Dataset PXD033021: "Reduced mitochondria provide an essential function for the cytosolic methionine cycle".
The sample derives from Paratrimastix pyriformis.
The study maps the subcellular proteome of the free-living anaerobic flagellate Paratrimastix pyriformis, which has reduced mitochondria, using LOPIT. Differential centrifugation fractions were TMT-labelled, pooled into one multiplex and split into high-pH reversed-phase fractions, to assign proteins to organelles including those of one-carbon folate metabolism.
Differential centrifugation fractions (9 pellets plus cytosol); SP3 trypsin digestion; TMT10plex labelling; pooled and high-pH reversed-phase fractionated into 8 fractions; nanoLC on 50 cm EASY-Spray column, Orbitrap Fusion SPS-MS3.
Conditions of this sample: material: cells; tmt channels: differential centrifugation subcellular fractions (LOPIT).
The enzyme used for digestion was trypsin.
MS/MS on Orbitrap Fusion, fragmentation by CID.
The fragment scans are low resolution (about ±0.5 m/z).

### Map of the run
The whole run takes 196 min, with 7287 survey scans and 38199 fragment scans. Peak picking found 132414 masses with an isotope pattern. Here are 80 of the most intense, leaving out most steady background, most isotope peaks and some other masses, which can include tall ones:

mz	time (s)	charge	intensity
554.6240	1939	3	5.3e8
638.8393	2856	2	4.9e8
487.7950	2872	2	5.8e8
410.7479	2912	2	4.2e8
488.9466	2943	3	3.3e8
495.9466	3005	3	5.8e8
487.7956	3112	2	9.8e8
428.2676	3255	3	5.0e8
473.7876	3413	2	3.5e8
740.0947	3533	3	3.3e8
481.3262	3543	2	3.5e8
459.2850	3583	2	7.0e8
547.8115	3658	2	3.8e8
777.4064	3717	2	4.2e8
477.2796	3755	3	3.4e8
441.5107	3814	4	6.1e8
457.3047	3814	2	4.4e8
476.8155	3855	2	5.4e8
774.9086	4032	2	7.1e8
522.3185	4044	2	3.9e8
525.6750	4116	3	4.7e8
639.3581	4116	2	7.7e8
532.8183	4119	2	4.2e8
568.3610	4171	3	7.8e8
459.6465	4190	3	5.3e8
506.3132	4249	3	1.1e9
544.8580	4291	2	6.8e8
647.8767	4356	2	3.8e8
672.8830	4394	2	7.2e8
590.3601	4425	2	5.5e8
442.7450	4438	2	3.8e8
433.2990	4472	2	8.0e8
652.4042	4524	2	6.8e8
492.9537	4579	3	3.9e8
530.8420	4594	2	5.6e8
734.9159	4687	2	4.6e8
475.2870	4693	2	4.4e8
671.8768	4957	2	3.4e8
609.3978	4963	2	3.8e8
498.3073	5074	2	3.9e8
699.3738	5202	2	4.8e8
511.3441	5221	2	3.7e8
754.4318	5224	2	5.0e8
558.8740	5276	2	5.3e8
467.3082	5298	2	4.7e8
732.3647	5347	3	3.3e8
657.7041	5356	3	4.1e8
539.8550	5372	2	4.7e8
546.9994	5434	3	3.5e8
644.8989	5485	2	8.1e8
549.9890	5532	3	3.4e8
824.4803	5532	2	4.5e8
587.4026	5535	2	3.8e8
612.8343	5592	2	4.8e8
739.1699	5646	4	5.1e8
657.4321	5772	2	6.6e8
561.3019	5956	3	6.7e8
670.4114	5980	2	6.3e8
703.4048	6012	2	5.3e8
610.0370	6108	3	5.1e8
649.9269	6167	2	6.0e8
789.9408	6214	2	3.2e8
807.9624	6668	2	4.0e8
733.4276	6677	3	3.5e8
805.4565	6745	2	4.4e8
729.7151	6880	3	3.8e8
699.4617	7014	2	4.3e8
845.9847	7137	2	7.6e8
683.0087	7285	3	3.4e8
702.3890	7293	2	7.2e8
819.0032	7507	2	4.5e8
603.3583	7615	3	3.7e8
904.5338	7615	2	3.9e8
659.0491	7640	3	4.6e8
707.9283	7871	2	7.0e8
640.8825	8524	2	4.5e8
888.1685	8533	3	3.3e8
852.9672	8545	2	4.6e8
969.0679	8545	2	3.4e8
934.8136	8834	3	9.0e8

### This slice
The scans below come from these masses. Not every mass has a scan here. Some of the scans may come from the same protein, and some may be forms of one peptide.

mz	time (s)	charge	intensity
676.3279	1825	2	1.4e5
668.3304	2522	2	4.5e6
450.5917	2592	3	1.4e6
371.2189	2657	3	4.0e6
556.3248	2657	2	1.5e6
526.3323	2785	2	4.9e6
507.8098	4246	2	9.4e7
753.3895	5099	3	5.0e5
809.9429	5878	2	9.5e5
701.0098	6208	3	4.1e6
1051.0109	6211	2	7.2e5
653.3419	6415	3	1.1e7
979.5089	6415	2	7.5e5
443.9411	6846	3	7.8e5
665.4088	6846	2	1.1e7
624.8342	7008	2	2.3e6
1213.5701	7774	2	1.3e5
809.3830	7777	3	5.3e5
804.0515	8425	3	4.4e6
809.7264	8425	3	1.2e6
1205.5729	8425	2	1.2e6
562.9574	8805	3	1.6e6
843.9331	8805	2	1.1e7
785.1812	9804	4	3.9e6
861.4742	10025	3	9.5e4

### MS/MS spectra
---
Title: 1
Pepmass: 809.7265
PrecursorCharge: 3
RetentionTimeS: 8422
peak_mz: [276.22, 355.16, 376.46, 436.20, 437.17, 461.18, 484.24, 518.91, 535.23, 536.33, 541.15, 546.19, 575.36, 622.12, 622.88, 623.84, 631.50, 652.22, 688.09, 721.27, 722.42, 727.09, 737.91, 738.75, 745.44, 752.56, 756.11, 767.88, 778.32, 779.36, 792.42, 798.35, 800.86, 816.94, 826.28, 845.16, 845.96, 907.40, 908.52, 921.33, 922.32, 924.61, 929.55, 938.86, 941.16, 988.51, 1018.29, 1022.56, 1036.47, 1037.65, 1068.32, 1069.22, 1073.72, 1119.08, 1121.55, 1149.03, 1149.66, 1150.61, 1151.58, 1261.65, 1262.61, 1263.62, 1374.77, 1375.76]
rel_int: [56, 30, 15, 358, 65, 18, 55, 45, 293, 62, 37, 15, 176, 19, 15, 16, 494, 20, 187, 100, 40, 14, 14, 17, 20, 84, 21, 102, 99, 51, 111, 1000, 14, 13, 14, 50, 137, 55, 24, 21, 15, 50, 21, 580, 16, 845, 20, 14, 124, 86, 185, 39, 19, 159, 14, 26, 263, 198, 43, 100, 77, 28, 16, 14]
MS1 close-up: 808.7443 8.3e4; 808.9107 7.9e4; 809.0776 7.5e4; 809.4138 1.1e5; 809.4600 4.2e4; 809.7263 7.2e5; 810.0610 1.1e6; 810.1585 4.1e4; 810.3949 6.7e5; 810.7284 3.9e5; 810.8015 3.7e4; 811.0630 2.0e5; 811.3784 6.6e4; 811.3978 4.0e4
Ranked matches:
* [TMT6plex]-M[Oxidation]GQFDIDLPGAEEGWVC[Carbamidomethyl]TR with an M+1 precursor (0.85)
* something unlisted (0.15)
Identified fragments: 276.22 [y(2)], 436.20 [y(3)], 535.23 [y(4)], 721.27 [y(5)], 778.32 [y(6)], 907.40 [y(7)], 1036.47 [y(8)], 518.91 [y(8)++], 1261.65 [y(11)], 631.50 [y(11)++], 688.09 [y(12)++], 745.44 [y(13)++], 355.16 [b(4)++], 437.17 [y(3) iso1], 536.33 [y(4) iso1], 722.42 [y(5) iso1], 779.36 [y(6) iso1], 908.52 [y(7) iso1], 1037.65 [y(8) iso1]

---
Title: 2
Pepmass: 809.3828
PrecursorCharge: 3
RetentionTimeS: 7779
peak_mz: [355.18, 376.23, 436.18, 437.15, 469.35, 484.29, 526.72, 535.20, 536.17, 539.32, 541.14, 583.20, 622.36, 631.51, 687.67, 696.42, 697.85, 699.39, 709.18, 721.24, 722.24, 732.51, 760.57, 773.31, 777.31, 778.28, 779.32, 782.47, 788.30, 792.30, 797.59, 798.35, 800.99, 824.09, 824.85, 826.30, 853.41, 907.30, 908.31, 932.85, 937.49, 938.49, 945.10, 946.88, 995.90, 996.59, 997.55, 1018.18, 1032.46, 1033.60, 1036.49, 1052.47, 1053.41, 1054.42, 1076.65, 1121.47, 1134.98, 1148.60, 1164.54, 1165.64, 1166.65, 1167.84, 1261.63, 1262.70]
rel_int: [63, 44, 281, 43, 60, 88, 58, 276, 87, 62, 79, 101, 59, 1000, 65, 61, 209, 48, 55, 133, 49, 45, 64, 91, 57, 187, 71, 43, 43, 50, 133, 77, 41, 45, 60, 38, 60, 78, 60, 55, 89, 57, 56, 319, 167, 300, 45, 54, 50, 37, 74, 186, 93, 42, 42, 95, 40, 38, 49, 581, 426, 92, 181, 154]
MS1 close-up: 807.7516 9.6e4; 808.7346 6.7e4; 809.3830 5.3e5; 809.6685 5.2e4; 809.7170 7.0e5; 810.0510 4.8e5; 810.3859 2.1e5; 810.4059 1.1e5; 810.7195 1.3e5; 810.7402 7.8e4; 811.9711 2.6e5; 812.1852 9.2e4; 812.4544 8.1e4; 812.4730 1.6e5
Ranked matches:
* [TMT6plex]-M[Oxidation]GQFDIDLPGAEEGWVC[Carbamidomethyl]TR (0.99)
Identified fragments: 436.18 [y(3)], 535.20 [y(4)], 721.24 [y(5)], 778.28 [y(6)], 907.30 [y(7)], 1036.49 [y(8)], 1164.54 [y(10)], 1261.63 [y(11)], 631.51 [y(11)++], 932.85 [y(16)++], 937.49 [b(6)], 1052.47 [b(7)], 1165.64 [b(8)], 824.85 [b(13)++], 853.41 [b(14)++], 946.88 [b(15)++], 995.90 [b(16)++], 1148.60 [b(8)-NH3], 583.20 [y(10)++ or b(8)++], 437.15 [y(3) iso1], 536.17 [y(4) iso1], 722.24 [y(5) iso1], 779.32 [y(6) iso1], 938.49 [b(6) iso1], 1053.41 [b(7) iso1], 1166.65 [b(8) iso1]

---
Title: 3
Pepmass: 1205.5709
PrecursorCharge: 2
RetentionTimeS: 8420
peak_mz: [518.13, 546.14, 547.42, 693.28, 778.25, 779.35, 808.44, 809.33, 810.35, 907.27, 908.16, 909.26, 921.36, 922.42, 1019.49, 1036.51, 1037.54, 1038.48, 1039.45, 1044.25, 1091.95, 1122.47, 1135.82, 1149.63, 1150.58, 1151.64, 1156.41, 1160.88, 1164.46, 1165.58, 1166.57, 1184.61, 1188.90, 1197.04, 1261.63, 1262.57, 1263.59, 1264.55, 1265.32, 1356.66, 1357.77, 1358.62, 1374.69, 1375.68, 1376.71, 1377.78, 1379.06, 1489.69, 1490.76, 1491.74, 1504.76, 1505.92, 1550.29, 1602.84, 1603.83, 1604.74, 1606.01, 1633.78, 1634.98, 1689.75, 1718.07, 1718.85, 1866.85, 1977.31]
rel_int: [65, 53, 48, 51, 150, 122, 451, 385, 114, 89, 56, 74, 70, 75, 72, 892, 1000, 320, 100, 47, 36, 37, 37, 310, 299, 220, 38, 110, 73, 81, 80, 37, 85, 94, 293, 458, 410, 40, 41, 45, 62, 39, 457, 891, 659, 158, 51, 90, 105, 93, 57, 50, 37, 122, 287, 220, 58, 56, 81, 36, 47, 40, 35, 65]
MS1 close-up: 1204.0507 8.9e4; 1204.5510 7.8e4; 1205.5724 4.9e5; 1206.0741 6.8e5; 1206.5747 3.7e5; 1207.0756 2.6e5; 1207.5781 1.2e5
Compared with scan 2, the neutral mass is about 16.00 Da lighter. The peaks in common include that scan's y(6), y(7), y(10) and y(11). Shifted by that mass: that scan's b(6) to 921.36, b(8) to 1149.63.
Ranked matches:
* [TMT6plex]-MGQFDIDLPGAEEGWVC[Carbamidomethyl]TR (0.99)
Identified fragments: 778.25 [y(6)], 907.27 [y(7)], 1164.46 [y(10)], 1261.63 [y(11)], 1374.69 [y(12)], 1489.69 [y(13)], 1602.84 [y(14)], 693.28 [b(4)], 808.44 [b(5)], 921.36 [b(6)], 1149.63 [b(8)], 1689.75 [b(14)], 1036.51 [y(8) or b(7)], 908.16 [y(7) iso1], 1490.76 [y(13) iso1]

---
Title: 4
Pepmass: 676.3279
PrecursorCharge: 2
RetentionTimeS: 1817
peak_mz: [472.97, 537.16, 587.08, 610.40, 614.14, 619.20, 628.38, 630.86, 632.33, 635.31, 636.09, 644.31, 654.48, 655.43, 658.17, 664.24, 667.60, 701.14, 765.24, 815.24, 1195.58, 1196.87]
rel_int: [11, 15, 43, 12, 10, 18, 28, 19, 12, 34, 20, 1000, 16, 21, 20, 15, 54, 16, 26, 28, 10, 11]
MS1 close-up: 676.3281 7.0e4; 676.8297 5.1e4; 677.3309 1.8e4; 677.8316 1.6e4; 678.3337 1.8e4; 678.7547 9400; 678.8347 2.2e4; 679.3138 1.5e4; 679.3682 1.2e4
Ranked matches:
* [TMT6plex]-NQDVETNM[Oxidation]R (0.90)
Identified fragments: 765.24 [y(6)], 587.08 [b(3)], 815.24 [b(5)]

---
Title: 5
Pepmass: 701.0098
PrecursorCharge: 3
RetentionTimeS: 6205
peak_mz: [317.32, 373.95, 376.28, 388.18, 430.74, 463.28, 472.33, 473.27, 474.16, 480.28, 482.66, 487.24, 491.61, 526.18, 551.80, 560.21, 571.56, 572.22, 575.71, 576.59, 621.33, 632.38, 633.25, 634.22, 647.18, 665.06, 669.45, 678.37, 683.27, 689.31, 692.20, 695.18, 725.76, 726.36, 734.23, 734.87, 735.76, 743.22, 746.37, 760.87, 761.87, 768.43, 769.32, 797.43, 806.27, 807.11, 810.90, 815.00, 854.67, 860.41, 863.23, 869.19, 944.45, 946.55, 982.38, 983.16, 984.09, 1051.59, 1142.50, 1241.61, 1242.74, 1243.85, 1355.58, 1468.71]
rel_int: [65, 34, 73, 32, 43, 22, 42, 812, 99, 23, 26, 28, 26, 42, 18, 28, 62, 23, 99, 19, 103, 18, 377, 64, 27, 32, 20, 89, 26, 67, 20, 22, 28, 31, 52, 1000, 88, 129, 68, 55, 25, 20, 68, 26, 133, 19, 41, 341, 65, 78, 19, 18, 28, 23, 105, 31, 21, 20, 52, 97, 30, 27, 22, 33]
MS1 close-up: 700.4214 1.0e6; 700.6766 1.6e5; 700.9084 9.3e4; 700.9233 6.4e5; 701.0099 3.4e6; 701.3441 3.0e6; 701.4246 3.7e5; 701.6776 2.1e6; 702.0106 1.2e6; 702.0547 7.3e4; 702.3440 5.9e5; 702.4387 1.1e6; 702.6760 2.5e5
Ranked matches:
* [TMT6plex]-C[Carbamidomethyl]MSC[Carbamidomethyl]TLC[Carbamidomethyl]VNLC[Carbamidomethyl]PK[TMT6plex] (0.99)
Identified fragments: 376.28 [y(1)], 473.27 [y(2)], 633.25 [y(3)], 317.32 [y(3)++], 746.37 [y(4)], 860.41 [y(5)], 430.74 [y(5)++], 480.28 [y(6)++], 560.21 [y(7)++], 982.38 [b(6)], 491.61 [b(6)++], 1142.50 [b(7)], 1241.61 [b(8)], 621.33 [b(8)++], 1355.58 [b(9)], 678.37 [b(9)++], 1468.71 [b(10)], 734.87 [b(10)++], 815.00 [b(11)++], 482.66 [b(6)-H2O++], 725.76 [b(10)-H2O++], 806.27 [b(11)-H2O++ or b(11)-NH3++], 474.16 [y(2) iso1], 634.22 [y(3) iso1], 1242.74 [b(8) iso1]

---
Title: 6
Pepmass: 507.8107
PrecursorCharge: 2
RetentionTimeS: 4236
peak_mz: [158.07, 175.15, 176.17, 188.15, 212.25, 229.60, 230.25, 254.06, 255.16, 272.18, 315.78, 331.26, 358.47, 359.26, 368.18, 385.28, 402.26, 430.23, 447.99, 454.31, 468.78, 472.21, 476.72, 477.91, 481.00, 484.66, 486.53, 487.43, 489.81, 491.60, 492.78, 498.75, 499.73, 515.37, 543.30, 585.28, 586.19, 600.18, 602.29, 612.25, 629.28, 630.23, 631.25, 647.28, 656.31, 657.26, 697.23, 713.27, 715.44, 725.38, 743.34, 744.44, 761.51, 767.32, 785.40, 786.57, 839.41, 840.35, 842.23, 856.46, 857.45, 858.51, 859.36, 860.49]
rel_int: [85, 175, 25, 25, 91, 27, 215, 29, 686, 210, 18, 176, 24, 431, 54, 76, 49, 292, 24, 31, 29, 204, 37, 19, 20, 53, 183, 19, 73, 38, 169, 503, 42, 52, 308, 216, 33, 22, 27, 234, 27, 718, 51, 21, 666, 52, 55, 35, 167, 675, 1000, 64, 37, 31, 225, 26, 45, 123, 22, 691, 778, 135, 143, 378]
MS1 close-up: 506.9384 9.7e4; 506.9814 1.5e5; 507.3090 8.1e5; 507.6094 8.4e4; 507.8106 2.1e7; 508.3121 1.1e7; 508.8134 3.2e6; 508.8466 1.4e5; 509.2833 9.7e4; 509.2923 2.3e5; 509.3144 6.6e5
Ranked matches:
* [TMT6plex]-EAISLPR (0.99)
Identified fragments: 175.15 [y(1)], 272.18 [y(2)], 385.28 [y(3)], 472.21 [y(4)], 585.28 [y(5)], 656.31 [y(6)], 359.26 [b(1)], 430.23 [b(2)], 543.30 [b(3)], 630.23 [b(4)], 743.34 [b(5)], 840.35 [b(6)], 158.07 [y(1)-NH3], 254.06 [y(2)-H2O], 368.18 [y(3)-NH3], 454.31 [y(4)-H2O], 612.25 [b(4)-H2O], 725.38 [b(5)-H2O], 331.26 [a(1)], 402.26 [a(2)], 515.37 [a(3)], 602.29 [a(4)], 715.44 [a(5)], 498.75 [p-H2O++], 586.19 [y(5) iso1], 631.25 [b(4) iso1], 657.26 [y(6) iso1], 744.44 [b(5) iso1]

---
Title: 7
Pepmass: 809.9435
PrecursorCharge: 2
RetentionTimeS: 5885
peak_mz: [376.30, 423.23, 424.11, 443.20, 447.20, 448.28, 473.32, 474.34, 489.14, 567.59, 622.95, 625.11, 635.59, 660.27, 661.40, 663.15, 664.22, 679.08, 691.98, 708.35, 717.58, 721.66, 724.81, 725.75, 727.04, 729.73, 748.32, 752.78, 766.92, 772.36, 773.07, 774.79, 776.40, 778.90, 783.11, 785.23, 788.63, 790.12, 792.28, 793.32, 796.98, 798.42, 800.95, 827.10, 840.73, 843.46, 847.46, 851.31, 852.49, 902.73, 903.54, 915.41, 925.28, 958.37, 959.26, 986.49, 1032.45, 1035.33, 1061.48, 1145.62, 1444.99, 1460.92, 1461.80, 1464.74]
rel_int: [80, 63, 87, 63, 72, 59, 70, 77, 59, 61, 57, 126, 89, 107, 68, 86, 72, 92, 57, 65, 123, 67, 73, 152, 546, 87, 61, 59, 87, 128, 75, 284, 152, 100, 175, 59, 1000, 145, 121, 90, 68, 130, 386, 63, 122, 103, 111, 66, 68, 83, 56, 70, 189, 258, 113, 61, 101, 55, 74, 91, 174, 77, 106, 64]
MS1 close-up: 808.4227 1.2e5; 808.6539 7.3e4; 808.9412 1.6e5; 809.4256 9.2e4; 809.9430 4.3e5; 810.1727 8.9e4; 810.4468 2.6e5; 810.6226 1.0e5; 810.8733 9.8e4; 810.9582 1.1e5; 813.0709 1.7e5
Ranked matches:
* [TMT6plex]-SMTNLAGQIAIDR (0.90)
Identified fragments: 474.34 [y(4)], 772.36 [y(7)], 843.46 [y(8)], 448.28 [b(2)], 776.40 [b(5)], 847.46 [b(6)], 1032.45 [b(8)], 1145.62 [b(9)], 748.32 [a(5)], 800.95 [p-H2O++]

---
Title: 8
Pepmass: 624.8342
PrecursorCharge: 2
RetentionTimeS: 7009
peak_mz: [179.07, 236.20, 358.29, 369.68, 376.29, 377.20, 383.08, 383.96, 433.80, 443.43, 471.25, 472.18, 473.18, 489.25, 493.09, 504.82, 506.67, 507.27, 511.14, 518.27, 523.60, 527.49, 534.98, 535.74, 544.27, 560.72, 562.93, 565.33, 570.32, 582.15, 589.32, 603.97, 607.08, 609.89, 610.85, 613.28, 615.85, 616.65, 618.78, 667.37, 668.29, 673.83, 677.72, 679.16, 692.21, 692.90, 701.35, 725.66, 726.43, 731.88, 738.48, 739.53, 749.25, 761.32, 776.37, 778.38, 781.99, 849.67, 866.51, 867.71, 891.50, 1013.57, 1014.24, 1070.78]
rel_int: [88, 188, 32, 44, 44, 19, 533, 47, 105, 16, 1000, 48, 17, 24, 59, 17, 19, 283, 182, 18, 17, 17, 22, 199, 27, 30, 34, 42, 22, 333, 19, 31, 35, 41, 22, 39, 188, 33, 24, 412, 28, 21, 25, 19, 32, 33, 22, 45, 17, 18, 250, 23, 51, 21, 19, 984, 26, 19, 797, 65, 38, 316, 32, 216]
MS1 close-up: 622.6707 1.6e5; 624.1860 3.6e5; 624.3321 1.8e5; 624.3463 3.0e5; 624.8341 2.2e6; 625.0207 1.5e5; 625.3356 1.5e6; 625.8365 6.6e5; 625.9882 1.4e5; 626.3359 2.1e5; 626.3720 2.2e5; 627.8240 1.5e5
Ranked matches:
* [TMT6plex]-GAIPVAQFGC[Carbamidomethyl] (0.99)
Identified fragments: 179.07 [y(1)], 236.20 [y(2)], 383.08 [y(3)], 511.14 [y(4)], 582.15 [y(5)], 778.38 [y(7)], 891.50 [y(8)], 358.29 [b(2)], 471.25 [b(3)], 667.37 [b(5)], 738.48 [b(6)], 866.51 [b(7)], 1013.57 [b(8)], 1070.78 [b(9)], 493.09 [y(4)-H2O], 761.32 [y(7)-NH3], 615.85 [p-H2O++], 383.96 [y(3) iso1], 472.18 [b(3) iso1], 668.29 [b(5) iso1], 739.53 [b(6) iso1], 867.71 [b(7) iso1]

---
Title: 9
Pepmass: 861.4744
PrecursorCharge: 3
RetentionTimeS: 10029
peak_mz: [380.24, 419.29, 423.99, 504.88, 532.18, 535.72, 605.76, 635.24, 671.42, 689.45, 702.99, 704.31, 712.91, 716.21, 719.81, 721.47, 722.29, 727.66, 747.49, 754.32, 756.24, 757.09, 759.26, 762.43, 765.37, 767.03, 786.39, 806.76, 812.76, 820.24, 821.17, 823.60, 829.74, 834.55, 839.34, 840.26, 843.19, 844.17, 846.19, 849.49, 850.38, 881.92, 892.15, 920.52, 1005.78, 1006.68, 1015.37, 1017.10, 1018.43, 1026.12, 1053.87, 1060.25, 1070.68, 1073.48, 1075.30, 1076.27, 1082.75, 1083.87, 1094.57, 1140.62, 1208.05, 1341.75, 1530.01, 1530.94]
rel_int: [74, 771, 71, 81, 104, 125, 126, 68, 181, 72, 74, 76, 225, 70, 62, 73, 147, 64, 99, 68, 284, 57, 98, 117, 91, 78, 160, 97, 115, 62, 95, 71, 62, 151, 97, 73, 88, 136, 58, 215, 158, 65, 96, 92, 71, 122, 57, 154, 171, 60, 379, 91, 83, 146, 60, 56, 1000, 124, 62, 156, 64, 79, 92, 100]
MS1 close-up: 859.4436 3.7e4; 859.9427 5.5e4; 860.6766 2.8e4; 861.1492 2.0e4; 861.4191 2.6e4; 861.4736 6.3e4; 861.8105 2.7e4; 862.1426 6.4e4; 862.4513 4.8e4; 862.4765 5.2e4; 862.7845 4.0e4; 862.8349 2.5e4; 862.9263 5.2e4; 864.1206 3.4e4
Ranked matches:
* [TMT6plex]-SLSALGNVVSALTSPSSSYIPFR (0.90)
Identified fragments: 419.29 [y(3)], 532.18 [y(4)], 1053.87 [y(9)], 1140.62 [y(10)], 806.76 [y(15)++], 1070.68 [b(9)], 1341.75 [b(12)], 671.42 [b(12)++], 722.29 [b(13)++], 1530.01 [b(14)], 1026.12 [b(19)++], 1082.75 [b(20)++], 892.15 [b(17)-H2O++], 1017.10 [b(19)-H2O++], 765.37 [b(14)++ or y(6)-NH3], 1530.94 [b(14) iso1]

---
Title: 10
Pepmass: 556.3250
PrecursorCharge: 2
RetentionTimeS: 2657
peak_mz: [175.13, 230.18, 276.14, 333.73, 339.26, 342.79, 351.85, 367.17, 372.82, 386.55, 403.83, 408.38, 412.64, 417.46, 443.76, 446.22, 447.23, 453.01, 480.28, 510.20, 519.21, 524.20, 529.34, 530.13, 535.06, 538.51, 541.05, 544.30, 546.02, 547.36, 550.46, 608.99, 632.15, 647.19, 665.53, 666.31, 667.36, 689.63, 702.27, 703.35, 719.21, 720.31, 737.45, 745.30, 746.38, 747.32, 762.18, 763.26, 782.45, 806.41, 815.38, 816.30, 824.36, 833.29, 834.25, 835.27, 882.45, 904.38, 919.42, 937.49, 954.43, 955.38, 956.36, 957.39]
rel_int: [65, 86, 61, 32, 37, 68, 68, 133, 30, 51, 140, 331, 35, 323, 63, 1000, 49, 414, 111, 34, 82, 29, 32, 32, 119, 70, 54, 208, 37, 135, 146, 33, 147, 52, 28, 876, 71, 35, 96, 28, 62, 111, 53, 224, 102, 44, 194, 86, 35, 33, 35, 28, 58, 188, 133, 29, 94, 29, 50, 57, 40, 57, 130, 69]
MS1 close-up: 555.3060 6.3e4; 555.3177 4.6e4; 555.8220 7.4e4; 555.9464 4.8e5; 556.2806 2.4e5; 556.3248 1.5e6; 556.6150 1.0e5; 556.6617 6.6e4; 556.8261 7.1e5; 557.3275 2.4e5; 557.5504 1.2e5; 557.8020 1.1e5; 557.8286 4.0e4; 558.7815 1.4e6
Ranked matches:
* [TMT6plex]-HLADASLR (0.99)
Identified fragments: 175.13 [y(1)], 446.22 [y(4)], 632.15 [y(6)], 745.30 [y(7)], 367.17 [b(1)], 480.28 [b(2)], 666.31 [b(4)], 737.45 [b(5)], 824.36 [b(6)], 937.49 [b(7)], 544.30 [y(5)-NH3], 806.41 [b(6)-H2O], 919.42 [b(7)-H2O], 339.26 [a(1)], 547.36 [p-H2O++], 447.23 [y(4) iso1], 667.36 [b(4) iso1], 746.38 [y(7) iso1]

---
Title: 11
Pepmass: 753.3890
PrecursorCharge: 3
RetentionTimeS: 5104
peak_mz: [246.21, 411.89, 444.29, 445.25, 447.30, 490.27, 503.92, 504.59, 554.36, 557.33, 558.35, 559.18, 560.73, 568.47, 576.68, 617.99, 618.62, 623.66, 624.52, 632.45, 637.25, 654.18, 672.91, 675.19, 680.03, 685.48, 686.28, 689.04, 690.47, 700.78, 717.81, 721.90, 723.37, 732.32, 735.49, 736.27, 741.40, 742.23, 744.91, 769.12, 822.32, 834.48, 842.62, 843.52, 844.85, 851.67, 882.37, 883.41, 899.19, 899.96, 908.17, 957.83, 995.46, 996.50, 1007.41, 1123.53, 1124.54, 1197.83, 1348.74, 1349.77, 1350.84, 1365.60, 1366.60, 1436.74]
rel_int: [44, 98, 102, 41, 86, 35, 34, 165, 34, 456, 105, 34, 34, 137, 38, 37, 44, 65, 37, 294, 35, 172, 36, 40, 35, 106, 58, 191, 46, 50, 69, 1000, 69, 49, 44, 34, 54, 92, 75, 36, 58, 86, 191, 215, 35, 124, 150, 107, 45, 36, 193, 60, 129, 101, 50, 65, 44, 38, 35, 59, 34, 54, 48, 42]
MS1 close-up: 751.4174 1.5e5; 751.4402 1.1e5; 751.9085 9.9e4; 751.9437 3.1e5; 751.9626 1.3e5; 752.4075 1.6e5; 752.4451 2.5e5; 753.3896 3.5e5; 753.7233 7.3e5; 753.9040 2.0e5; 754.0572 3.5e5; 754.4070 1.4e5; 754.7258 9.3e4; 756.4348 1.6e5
Ranked matches:
* [TMT6plex]-VLDQHANQQLC[Carbamidomethyl]YDVVAR (0.99)
Identified fragments: 246.21 [y(2)], 444.29 [y(4)], 882.37 [y(7)], 995.46 [y(8)], 1123.53 [y(9)], 1365.60 [y(11)], 1436.74 [y(12)], 851.67 [y(14)++], 557.33 [b(3)], 685.48 [b(4)], 822.32 [b(5)], 411.89 [b(5)++], 447.30 [b(6)++], 504.59 [b(7)++], 568.47 [b(8)++], 632.45 [b(9)++], 689.04 [b(10)++], 769.12 [b(11)++], 908.17 [b(13)++], 842.62 [y(14)-H2O++], 445.25 [y(4) iso1], 558.35 [b(3) iso1], 883.41 [y(7) iso1], 996.50 [y(8) iso1], 1124.54 [y(9) iso1], 1366.60 [y(11) iso1]

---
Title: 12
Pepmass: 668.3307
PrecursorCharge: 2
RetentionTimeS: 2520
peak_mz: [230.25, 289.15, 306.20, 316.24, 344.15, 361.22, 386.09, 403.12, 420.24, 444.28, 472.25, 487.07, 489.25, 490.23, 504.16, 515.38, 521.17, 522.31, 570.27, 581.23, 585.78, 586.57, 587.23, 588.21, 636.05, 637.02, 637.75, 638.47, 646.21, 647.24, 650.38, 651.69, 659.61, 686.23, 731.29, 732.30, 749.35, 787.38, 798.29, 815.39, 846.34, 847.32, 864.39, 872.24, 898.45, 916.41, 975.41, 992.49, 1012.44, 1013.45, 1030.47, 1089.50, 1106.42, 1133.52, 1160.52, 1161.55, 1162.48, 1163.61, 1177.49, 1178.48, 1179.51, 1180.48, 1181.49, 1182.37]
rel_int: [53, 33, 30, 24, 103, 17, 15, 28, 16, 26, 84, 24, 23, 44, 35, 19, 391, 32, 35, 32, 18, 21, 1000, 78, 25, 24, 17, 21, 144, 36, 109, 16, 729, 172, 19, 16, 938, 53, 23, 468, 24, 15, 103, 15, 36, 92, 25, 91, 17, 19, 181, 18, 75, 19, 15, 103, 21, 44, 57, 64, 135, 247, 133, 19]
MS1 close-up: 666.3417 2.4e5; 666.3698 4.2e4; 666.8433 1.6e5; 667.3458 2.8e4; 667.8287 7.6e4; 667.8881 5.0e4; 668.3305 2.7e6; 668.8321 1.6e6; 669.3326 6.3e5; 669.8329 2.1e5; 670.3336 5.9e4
Compared with scan 4, the neutral mass is about 15.99 Da lighter. Shared peaks include that scan's b(3) and b(5). Shifted by that mass: that scan's y(6) to 749.35.
Ranked matches:
* [TMT6plex]-NQDVETNMR (0.99)
Identified fragments: 306.20 [y(2)], 521.17 [y(4)], 650.38 [y(5)], 749.35 [y(6)], 864.39 [y(7)], 992.49 [y(8)], 344.15 [b(1)], 472.25 [b(2)], 587.23 [b(3)], 686.23 [b(4)], 815.39 [b(5)], 916.41 [b(6)], 1030.47 [b(7)], 1161.55 [b(8)], 289.15 [y(2)-NH3], 403.12 [y(3)-NH3], 504.16 [y(4)-NH3], 731.29 [y(6)-H2O], 846.34 [y(7)-H2O], 975.41 [y(8)-NH3], 570.27 [b(3)-NH3], 798.29 [b(5)-NH3], 898.45 [b(6)-H2O], 1012.44 [b(7)-H2O], 316.24 [a(1)], 444.28 [a(2)], 787.38 [a(5)], 659.61 [p-H2O++], 522.31 [y(4) iso1], 588.21 [b(3) iso1], 1162.48 [b(8) iso1]

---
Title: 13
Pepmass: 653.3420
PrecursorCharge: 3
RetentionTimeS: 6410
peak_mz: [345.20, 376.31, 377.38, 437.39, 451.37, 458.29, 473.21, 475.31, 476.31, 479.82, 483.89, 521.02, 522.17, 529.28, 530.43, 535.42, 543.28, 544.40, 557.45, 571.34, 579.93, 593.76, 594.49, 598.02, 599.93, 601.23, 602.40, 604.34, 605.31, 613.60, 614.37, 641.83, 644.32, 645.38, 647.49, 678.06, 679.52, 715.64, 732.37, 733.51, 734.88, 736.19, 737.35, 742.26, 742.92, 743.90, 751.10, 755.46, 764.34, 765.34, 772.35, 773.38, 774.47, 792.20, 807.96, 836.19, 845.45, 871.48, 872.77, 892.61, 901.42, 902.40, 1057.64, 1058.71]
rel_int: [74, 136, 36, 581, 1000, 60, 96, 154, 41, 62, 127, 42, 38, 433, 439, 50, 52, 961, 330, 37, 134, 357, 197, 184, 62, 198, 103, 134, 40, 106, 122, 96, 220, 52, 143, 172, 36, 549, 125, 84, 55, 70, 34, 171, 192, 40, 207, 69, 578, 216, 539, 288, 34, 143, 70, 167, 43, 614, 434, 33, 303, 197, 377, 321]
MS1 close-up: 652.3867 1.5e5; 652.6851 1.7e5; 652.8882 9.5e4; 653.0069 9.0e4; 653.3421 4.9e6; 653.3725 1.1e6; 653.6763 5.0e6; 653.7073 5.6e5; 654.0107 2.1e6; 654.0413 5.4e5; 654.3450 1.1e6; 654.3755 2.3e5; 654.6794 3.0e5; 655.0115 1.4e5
Ranked matches:
* [TMT6plex]-NEQYHWVQDALGLR (0.99)
Identified fragments: 345.20 [y(3)], 458.29 [y(4)], 529.28 [y(5)], 644.32 [y(6)], 772.35 [y(7)], 871.48 [y(8)], 1057.64 [y(9)], 598.02 [y(10)++], 679.52 [y(11)++], 473.21 [b(2)], 601.23 [b(3)], 764.34 [b(4)], 901.42 [b(5)], 451.37 [b(5)++], 544.40 [b(6)++], 593.76 [b(7)++], 715.64 [b(9)++], 751.10 [b(10)++], 836.19 [b(12)++], 892.61 [b(13)++], 647.49 [p-H2O+++], 602.40 [b(3) iso1], 645.38 [y(6) iso1], 765.34 [b(4) iso1], 773.38 [y(7) iso1], 902.40 [b(5) iso1], 1058.71 [y(9) iso1]

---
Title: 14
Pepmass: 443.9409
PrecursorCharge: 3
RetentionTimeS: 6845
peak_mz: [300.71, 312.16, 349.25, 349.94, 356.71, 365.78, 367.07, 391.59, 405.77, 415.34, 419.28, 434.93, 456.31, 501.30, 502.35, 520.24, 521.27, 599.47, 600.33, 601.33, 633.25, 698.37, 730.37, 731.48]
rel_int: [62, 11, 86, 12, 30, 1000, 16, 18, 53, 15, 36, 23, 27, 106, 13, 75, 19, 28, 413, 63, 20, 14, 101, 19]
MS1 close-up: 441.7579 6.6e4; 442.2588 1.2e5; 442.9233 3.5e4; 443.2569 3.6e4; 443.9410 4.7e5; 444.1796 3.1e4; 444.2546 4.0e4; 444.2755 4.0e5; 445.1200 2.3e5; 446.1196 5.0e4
Ranked matches:
* [TMT6plex]-SALVPITFPR (0.99)
Identified fragments: 419.28 [y(3)], 520.24 [y(4)], 633.25 [y(5)], 730.37 [y(6)], 365.78 [y(6)++], 501.30 [b(3)], 600.33 [b(4)], 349.25 [b(5)++], 405.77 [b(6)++], 456.31 [b(7)++], 356.71 [y(6)-H2O++], 502.35 [b(3) iso1], 521.27 [y(4) iso1], 601.33 [b(4) iso1], 731.48 [y(6) iso1]

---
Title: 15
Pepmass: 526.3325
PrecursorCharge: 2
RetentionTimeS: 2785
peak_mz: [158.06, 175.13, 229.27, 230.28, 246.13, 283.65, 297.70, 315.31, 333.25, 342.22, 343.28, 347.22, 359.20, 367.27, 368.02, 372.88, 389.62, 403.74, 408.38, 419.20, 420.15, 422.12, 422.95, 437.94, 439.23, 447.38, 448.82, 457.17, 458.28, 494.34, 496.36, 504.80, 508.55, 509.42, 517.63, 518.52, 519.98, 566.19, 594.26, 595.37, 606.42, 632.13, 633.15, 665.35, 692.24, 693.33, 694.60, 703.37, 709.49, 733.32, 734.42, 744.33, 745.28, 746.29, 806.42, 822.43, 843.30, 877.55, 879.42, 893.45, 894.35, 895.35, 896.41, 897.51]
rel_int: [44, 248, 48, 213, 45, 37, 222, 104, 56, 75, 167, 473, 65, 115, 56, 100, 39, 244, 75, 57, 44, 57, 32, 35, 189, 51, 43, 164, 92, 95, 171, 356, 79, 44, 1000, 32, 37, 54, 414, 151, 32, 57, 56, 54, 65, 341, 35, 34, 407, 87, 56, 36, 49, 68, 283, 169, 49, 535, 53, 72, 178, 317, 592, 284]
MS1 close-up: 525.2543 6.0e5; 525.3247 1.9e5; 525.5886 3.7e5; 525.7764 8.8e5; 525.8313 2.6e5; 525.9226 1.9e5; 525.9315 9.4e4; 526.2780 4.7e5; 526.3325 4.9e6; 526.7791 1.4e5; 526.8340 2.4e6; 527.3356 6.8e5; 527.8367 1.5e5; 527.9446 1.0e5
Ranked matches:
* [TMT6plex]-LNHVIAR (0.99)
Identified fragments: 175.13 [y(1)], 246.13 [y(2)], 359.20 [y(3)], 709.49 [y(6)], 343.28 [b(1)], 457.17 [b(2)], 594.26 [b(3)], 693.33 [b(4)], 347.22 [b(4)++], 806.42 [b(5)], 403.74 [b(5)++], 877.55 [b(6)], 158.06 [y(1)-NH3], 342.22 [y(3)-NH3], 439.23 [b(2)-H2O], 315.31 [a(1)], 517.63 [p-H2O++]

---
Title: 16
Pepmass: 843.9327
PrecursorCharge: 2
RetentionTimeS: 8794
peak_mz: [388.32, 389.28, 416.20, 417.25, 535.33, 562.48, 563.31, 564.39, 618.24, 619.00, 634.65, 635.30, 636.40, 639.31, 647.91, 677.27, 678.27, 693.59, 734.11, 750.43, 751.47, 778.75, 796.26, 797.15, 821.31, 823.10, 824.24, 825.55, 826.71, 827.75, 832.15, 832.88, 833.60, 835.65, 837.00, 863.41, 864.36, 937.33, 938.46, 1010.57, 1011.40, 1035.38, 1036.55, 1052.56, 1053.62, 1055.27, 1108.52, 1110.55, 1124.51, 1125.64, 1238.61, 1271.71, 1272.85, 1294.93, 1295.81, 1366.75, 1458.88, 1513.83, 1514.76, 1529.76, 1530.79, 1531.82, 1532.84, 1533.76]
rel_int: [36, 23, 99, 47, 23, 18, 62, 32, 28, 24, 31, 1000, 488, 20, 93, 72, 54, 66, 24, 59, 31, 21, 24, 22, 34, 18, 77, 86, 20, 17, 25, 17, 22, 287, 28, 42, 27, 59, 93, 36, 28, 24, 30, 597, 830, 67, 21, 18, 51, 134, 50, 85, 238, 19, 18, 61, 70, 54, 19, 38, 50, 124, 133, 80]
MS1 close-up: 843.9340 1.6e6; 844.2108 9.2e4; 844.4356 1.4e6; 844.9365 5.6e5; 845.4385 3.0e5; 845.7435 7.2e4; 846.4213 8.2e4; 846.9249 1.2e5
Ranked matches:
* [TMT6plex]-WFNFLDGQGAFR (0.99)
Identified fragments: 635.30 [y(6)], 750.43 [y(7)], 863.41 [y(8)], 1010.57 [y(9)], 1124.51 [y(10)], 1271.71 [y(11)], 416.20 [b(1)], 563.31 [b(2)], 677.27 [b(3)], 824.24 [b(4)], 937.33 [b(5)], 1052.56 [b(6)], 618.24 [y(6)-NH3], 1035.38 [b(6)-NH3], 388.32 [a(1)], 535.33 [a(2)], 636.40 [y(6) iso1], 751.47 [y(7) iso1], 864.36 [y(8) iso1], 1011.40 [y(9) iso1]

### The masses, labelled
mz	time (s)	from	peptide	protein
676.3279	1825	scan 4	[TMT6plex]-NQDVETNM[Oxidation]R	glutamate--tRNA ligase (A0ABQ8UM84)
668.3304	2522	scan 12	[TMT6plex]-NQDVETNMR	glutamate--tRNA ligase (A0ABQ8UM84)
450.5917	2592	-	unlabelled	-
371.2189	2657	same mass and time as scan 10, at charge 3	[TMT6plex]-HLADASLR	glutamate--tRNA ligase (A0ABQ8UM84)
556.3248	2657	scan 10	[TMT6plex]-HLADASLR	glutamate--tRNA ligase (A0ABQ8UM84)
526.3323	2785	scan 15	[TMT6plex]-LNHVIAR	glutamate--tRNA ligase (A0ABQ8UM84)
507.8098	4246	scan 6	[TMT6plex]-EAISLPR	Kinesin-like protein (A0ABQ8UFJ9)
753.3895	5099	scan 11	[TMT6plex]-VLDQHANQQLC[Carbamidomethyl]YDVVAR	Kinesin-like protein (A0ABQ8UFJ9)
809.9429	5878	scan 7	[TMT6plex]-SMTNLAGQIAIDR	Kinesin-like protein (A0ABQ8UFJ9)
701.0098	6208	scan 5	[TMT6plex]-C[Carbamidomethyl]MSC[Carbamidomethyl]TLC[Carbamidomethyl]VNLC[Carbamidomethyl]PK[TMT6plex]	Kinesin-like protein (A0ABQ8UFJ9)
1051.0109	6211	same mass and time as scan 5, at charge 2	[TMT6plex]-C[Carbamidomethyl]MSC[Carbamidomethyl]TLC[Carbamidomethyl]VNLC[Carbamidomethyl]PK[TMT6plex]	Kinesin-like protein (A0ABQ8UFJ9)
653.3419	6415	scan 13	[TMT6plex]-NEQYHWVQDALGLR	glutamate--tRNA ligase (A0ABQ8UM84)
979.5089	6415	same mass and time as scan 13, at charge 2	[TMT6plex]-NEQYHWVQDALGLR	glutamate--tRNA ligase (A0ABQ8UM84)
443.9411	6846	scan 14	[TMT6plex]-SALVPITFPR	Kinesin-like protein (A0ABQ8UFJ9)
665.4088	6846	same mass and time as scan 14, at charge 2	[TMT6plex]-SALVPITFPR	Kinesin-like protein (A0ABQ8UFJ9)
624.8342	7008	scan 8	[TMT6plex]-GAIPVAQFGC[Carbamidomethyl]	Kinesin-like protein (A0ABQ8UFJ9)
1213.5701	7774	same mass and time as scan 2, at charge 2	[TMT6plex]-M[Oxidation]GQFDIDLPGAEEGWVC[Carbamidomethyl]TR	glutamate--tRNA ligase (A0ABQ8UM84)
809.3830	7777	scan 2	[TMT6plex]-M[Oxidation]GQFDIDLPGAEEGWVC[Carbamidomethyl]TR	glutamate--tRNA ligase (A0ABQ8UM84)
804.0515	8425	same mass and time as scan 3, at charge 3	[TMT6plex]-MGQFDIDLPGAEEGWVC[Carbamidomethyl]TR	glutamate--tRNA ligase (A0ABQ8UM84)
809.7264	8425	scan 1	[TMT6plex]-M[Oxidation]GQFDIDLPGAEEGWVC[Carbamidomethyl]TR with an M+1 precursor	glutamate--tRNA ligase (A0ABQ8UM84)
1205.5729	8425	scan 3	[TMT6plex]-MGQFDIDLPGAEEGWVC[Carbamidomethyl]TR	glutamate--tRNA ligase (A0ABQ8UM84)
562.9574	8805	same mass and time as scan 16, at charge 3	[TMT6plex]-WFNFLDGQGAFR	glutamate--tRNA ligase (A0ABQ8UM84)
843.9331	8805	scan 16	[TMT6plex]-WFNFLDGQGAFR	glutamate--tRNA ligase (A0ABQ8UM84)
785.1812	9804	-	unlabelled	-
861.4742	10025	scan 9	[TMT6plex]-SLSALGNVVSALTSPSSSYIPFR	Kinesin-like protein (A0ABQ8UFJ9)

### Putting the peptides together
- Scans 1, 2, 3, 4, 10, 12, 13, 15 and 16: 6 peptides of glutamate--tRNA ligase (PAPYR_6554, A0ABQ8UM84). These scans cover residues 47-61, 142-153, 228-246, 358-366 and 448-461 of its 756 residues.
- Scans 5, 6, 7, 8, 9, 11 and 14: 7 peptides of Kinesin-like protein (PAPYR_8701, A0ABQ8UFJ9). These scans cover residues 98-114, 402-424, 772-781, 828-837, 849-861 and 895-914 of its 988 residues.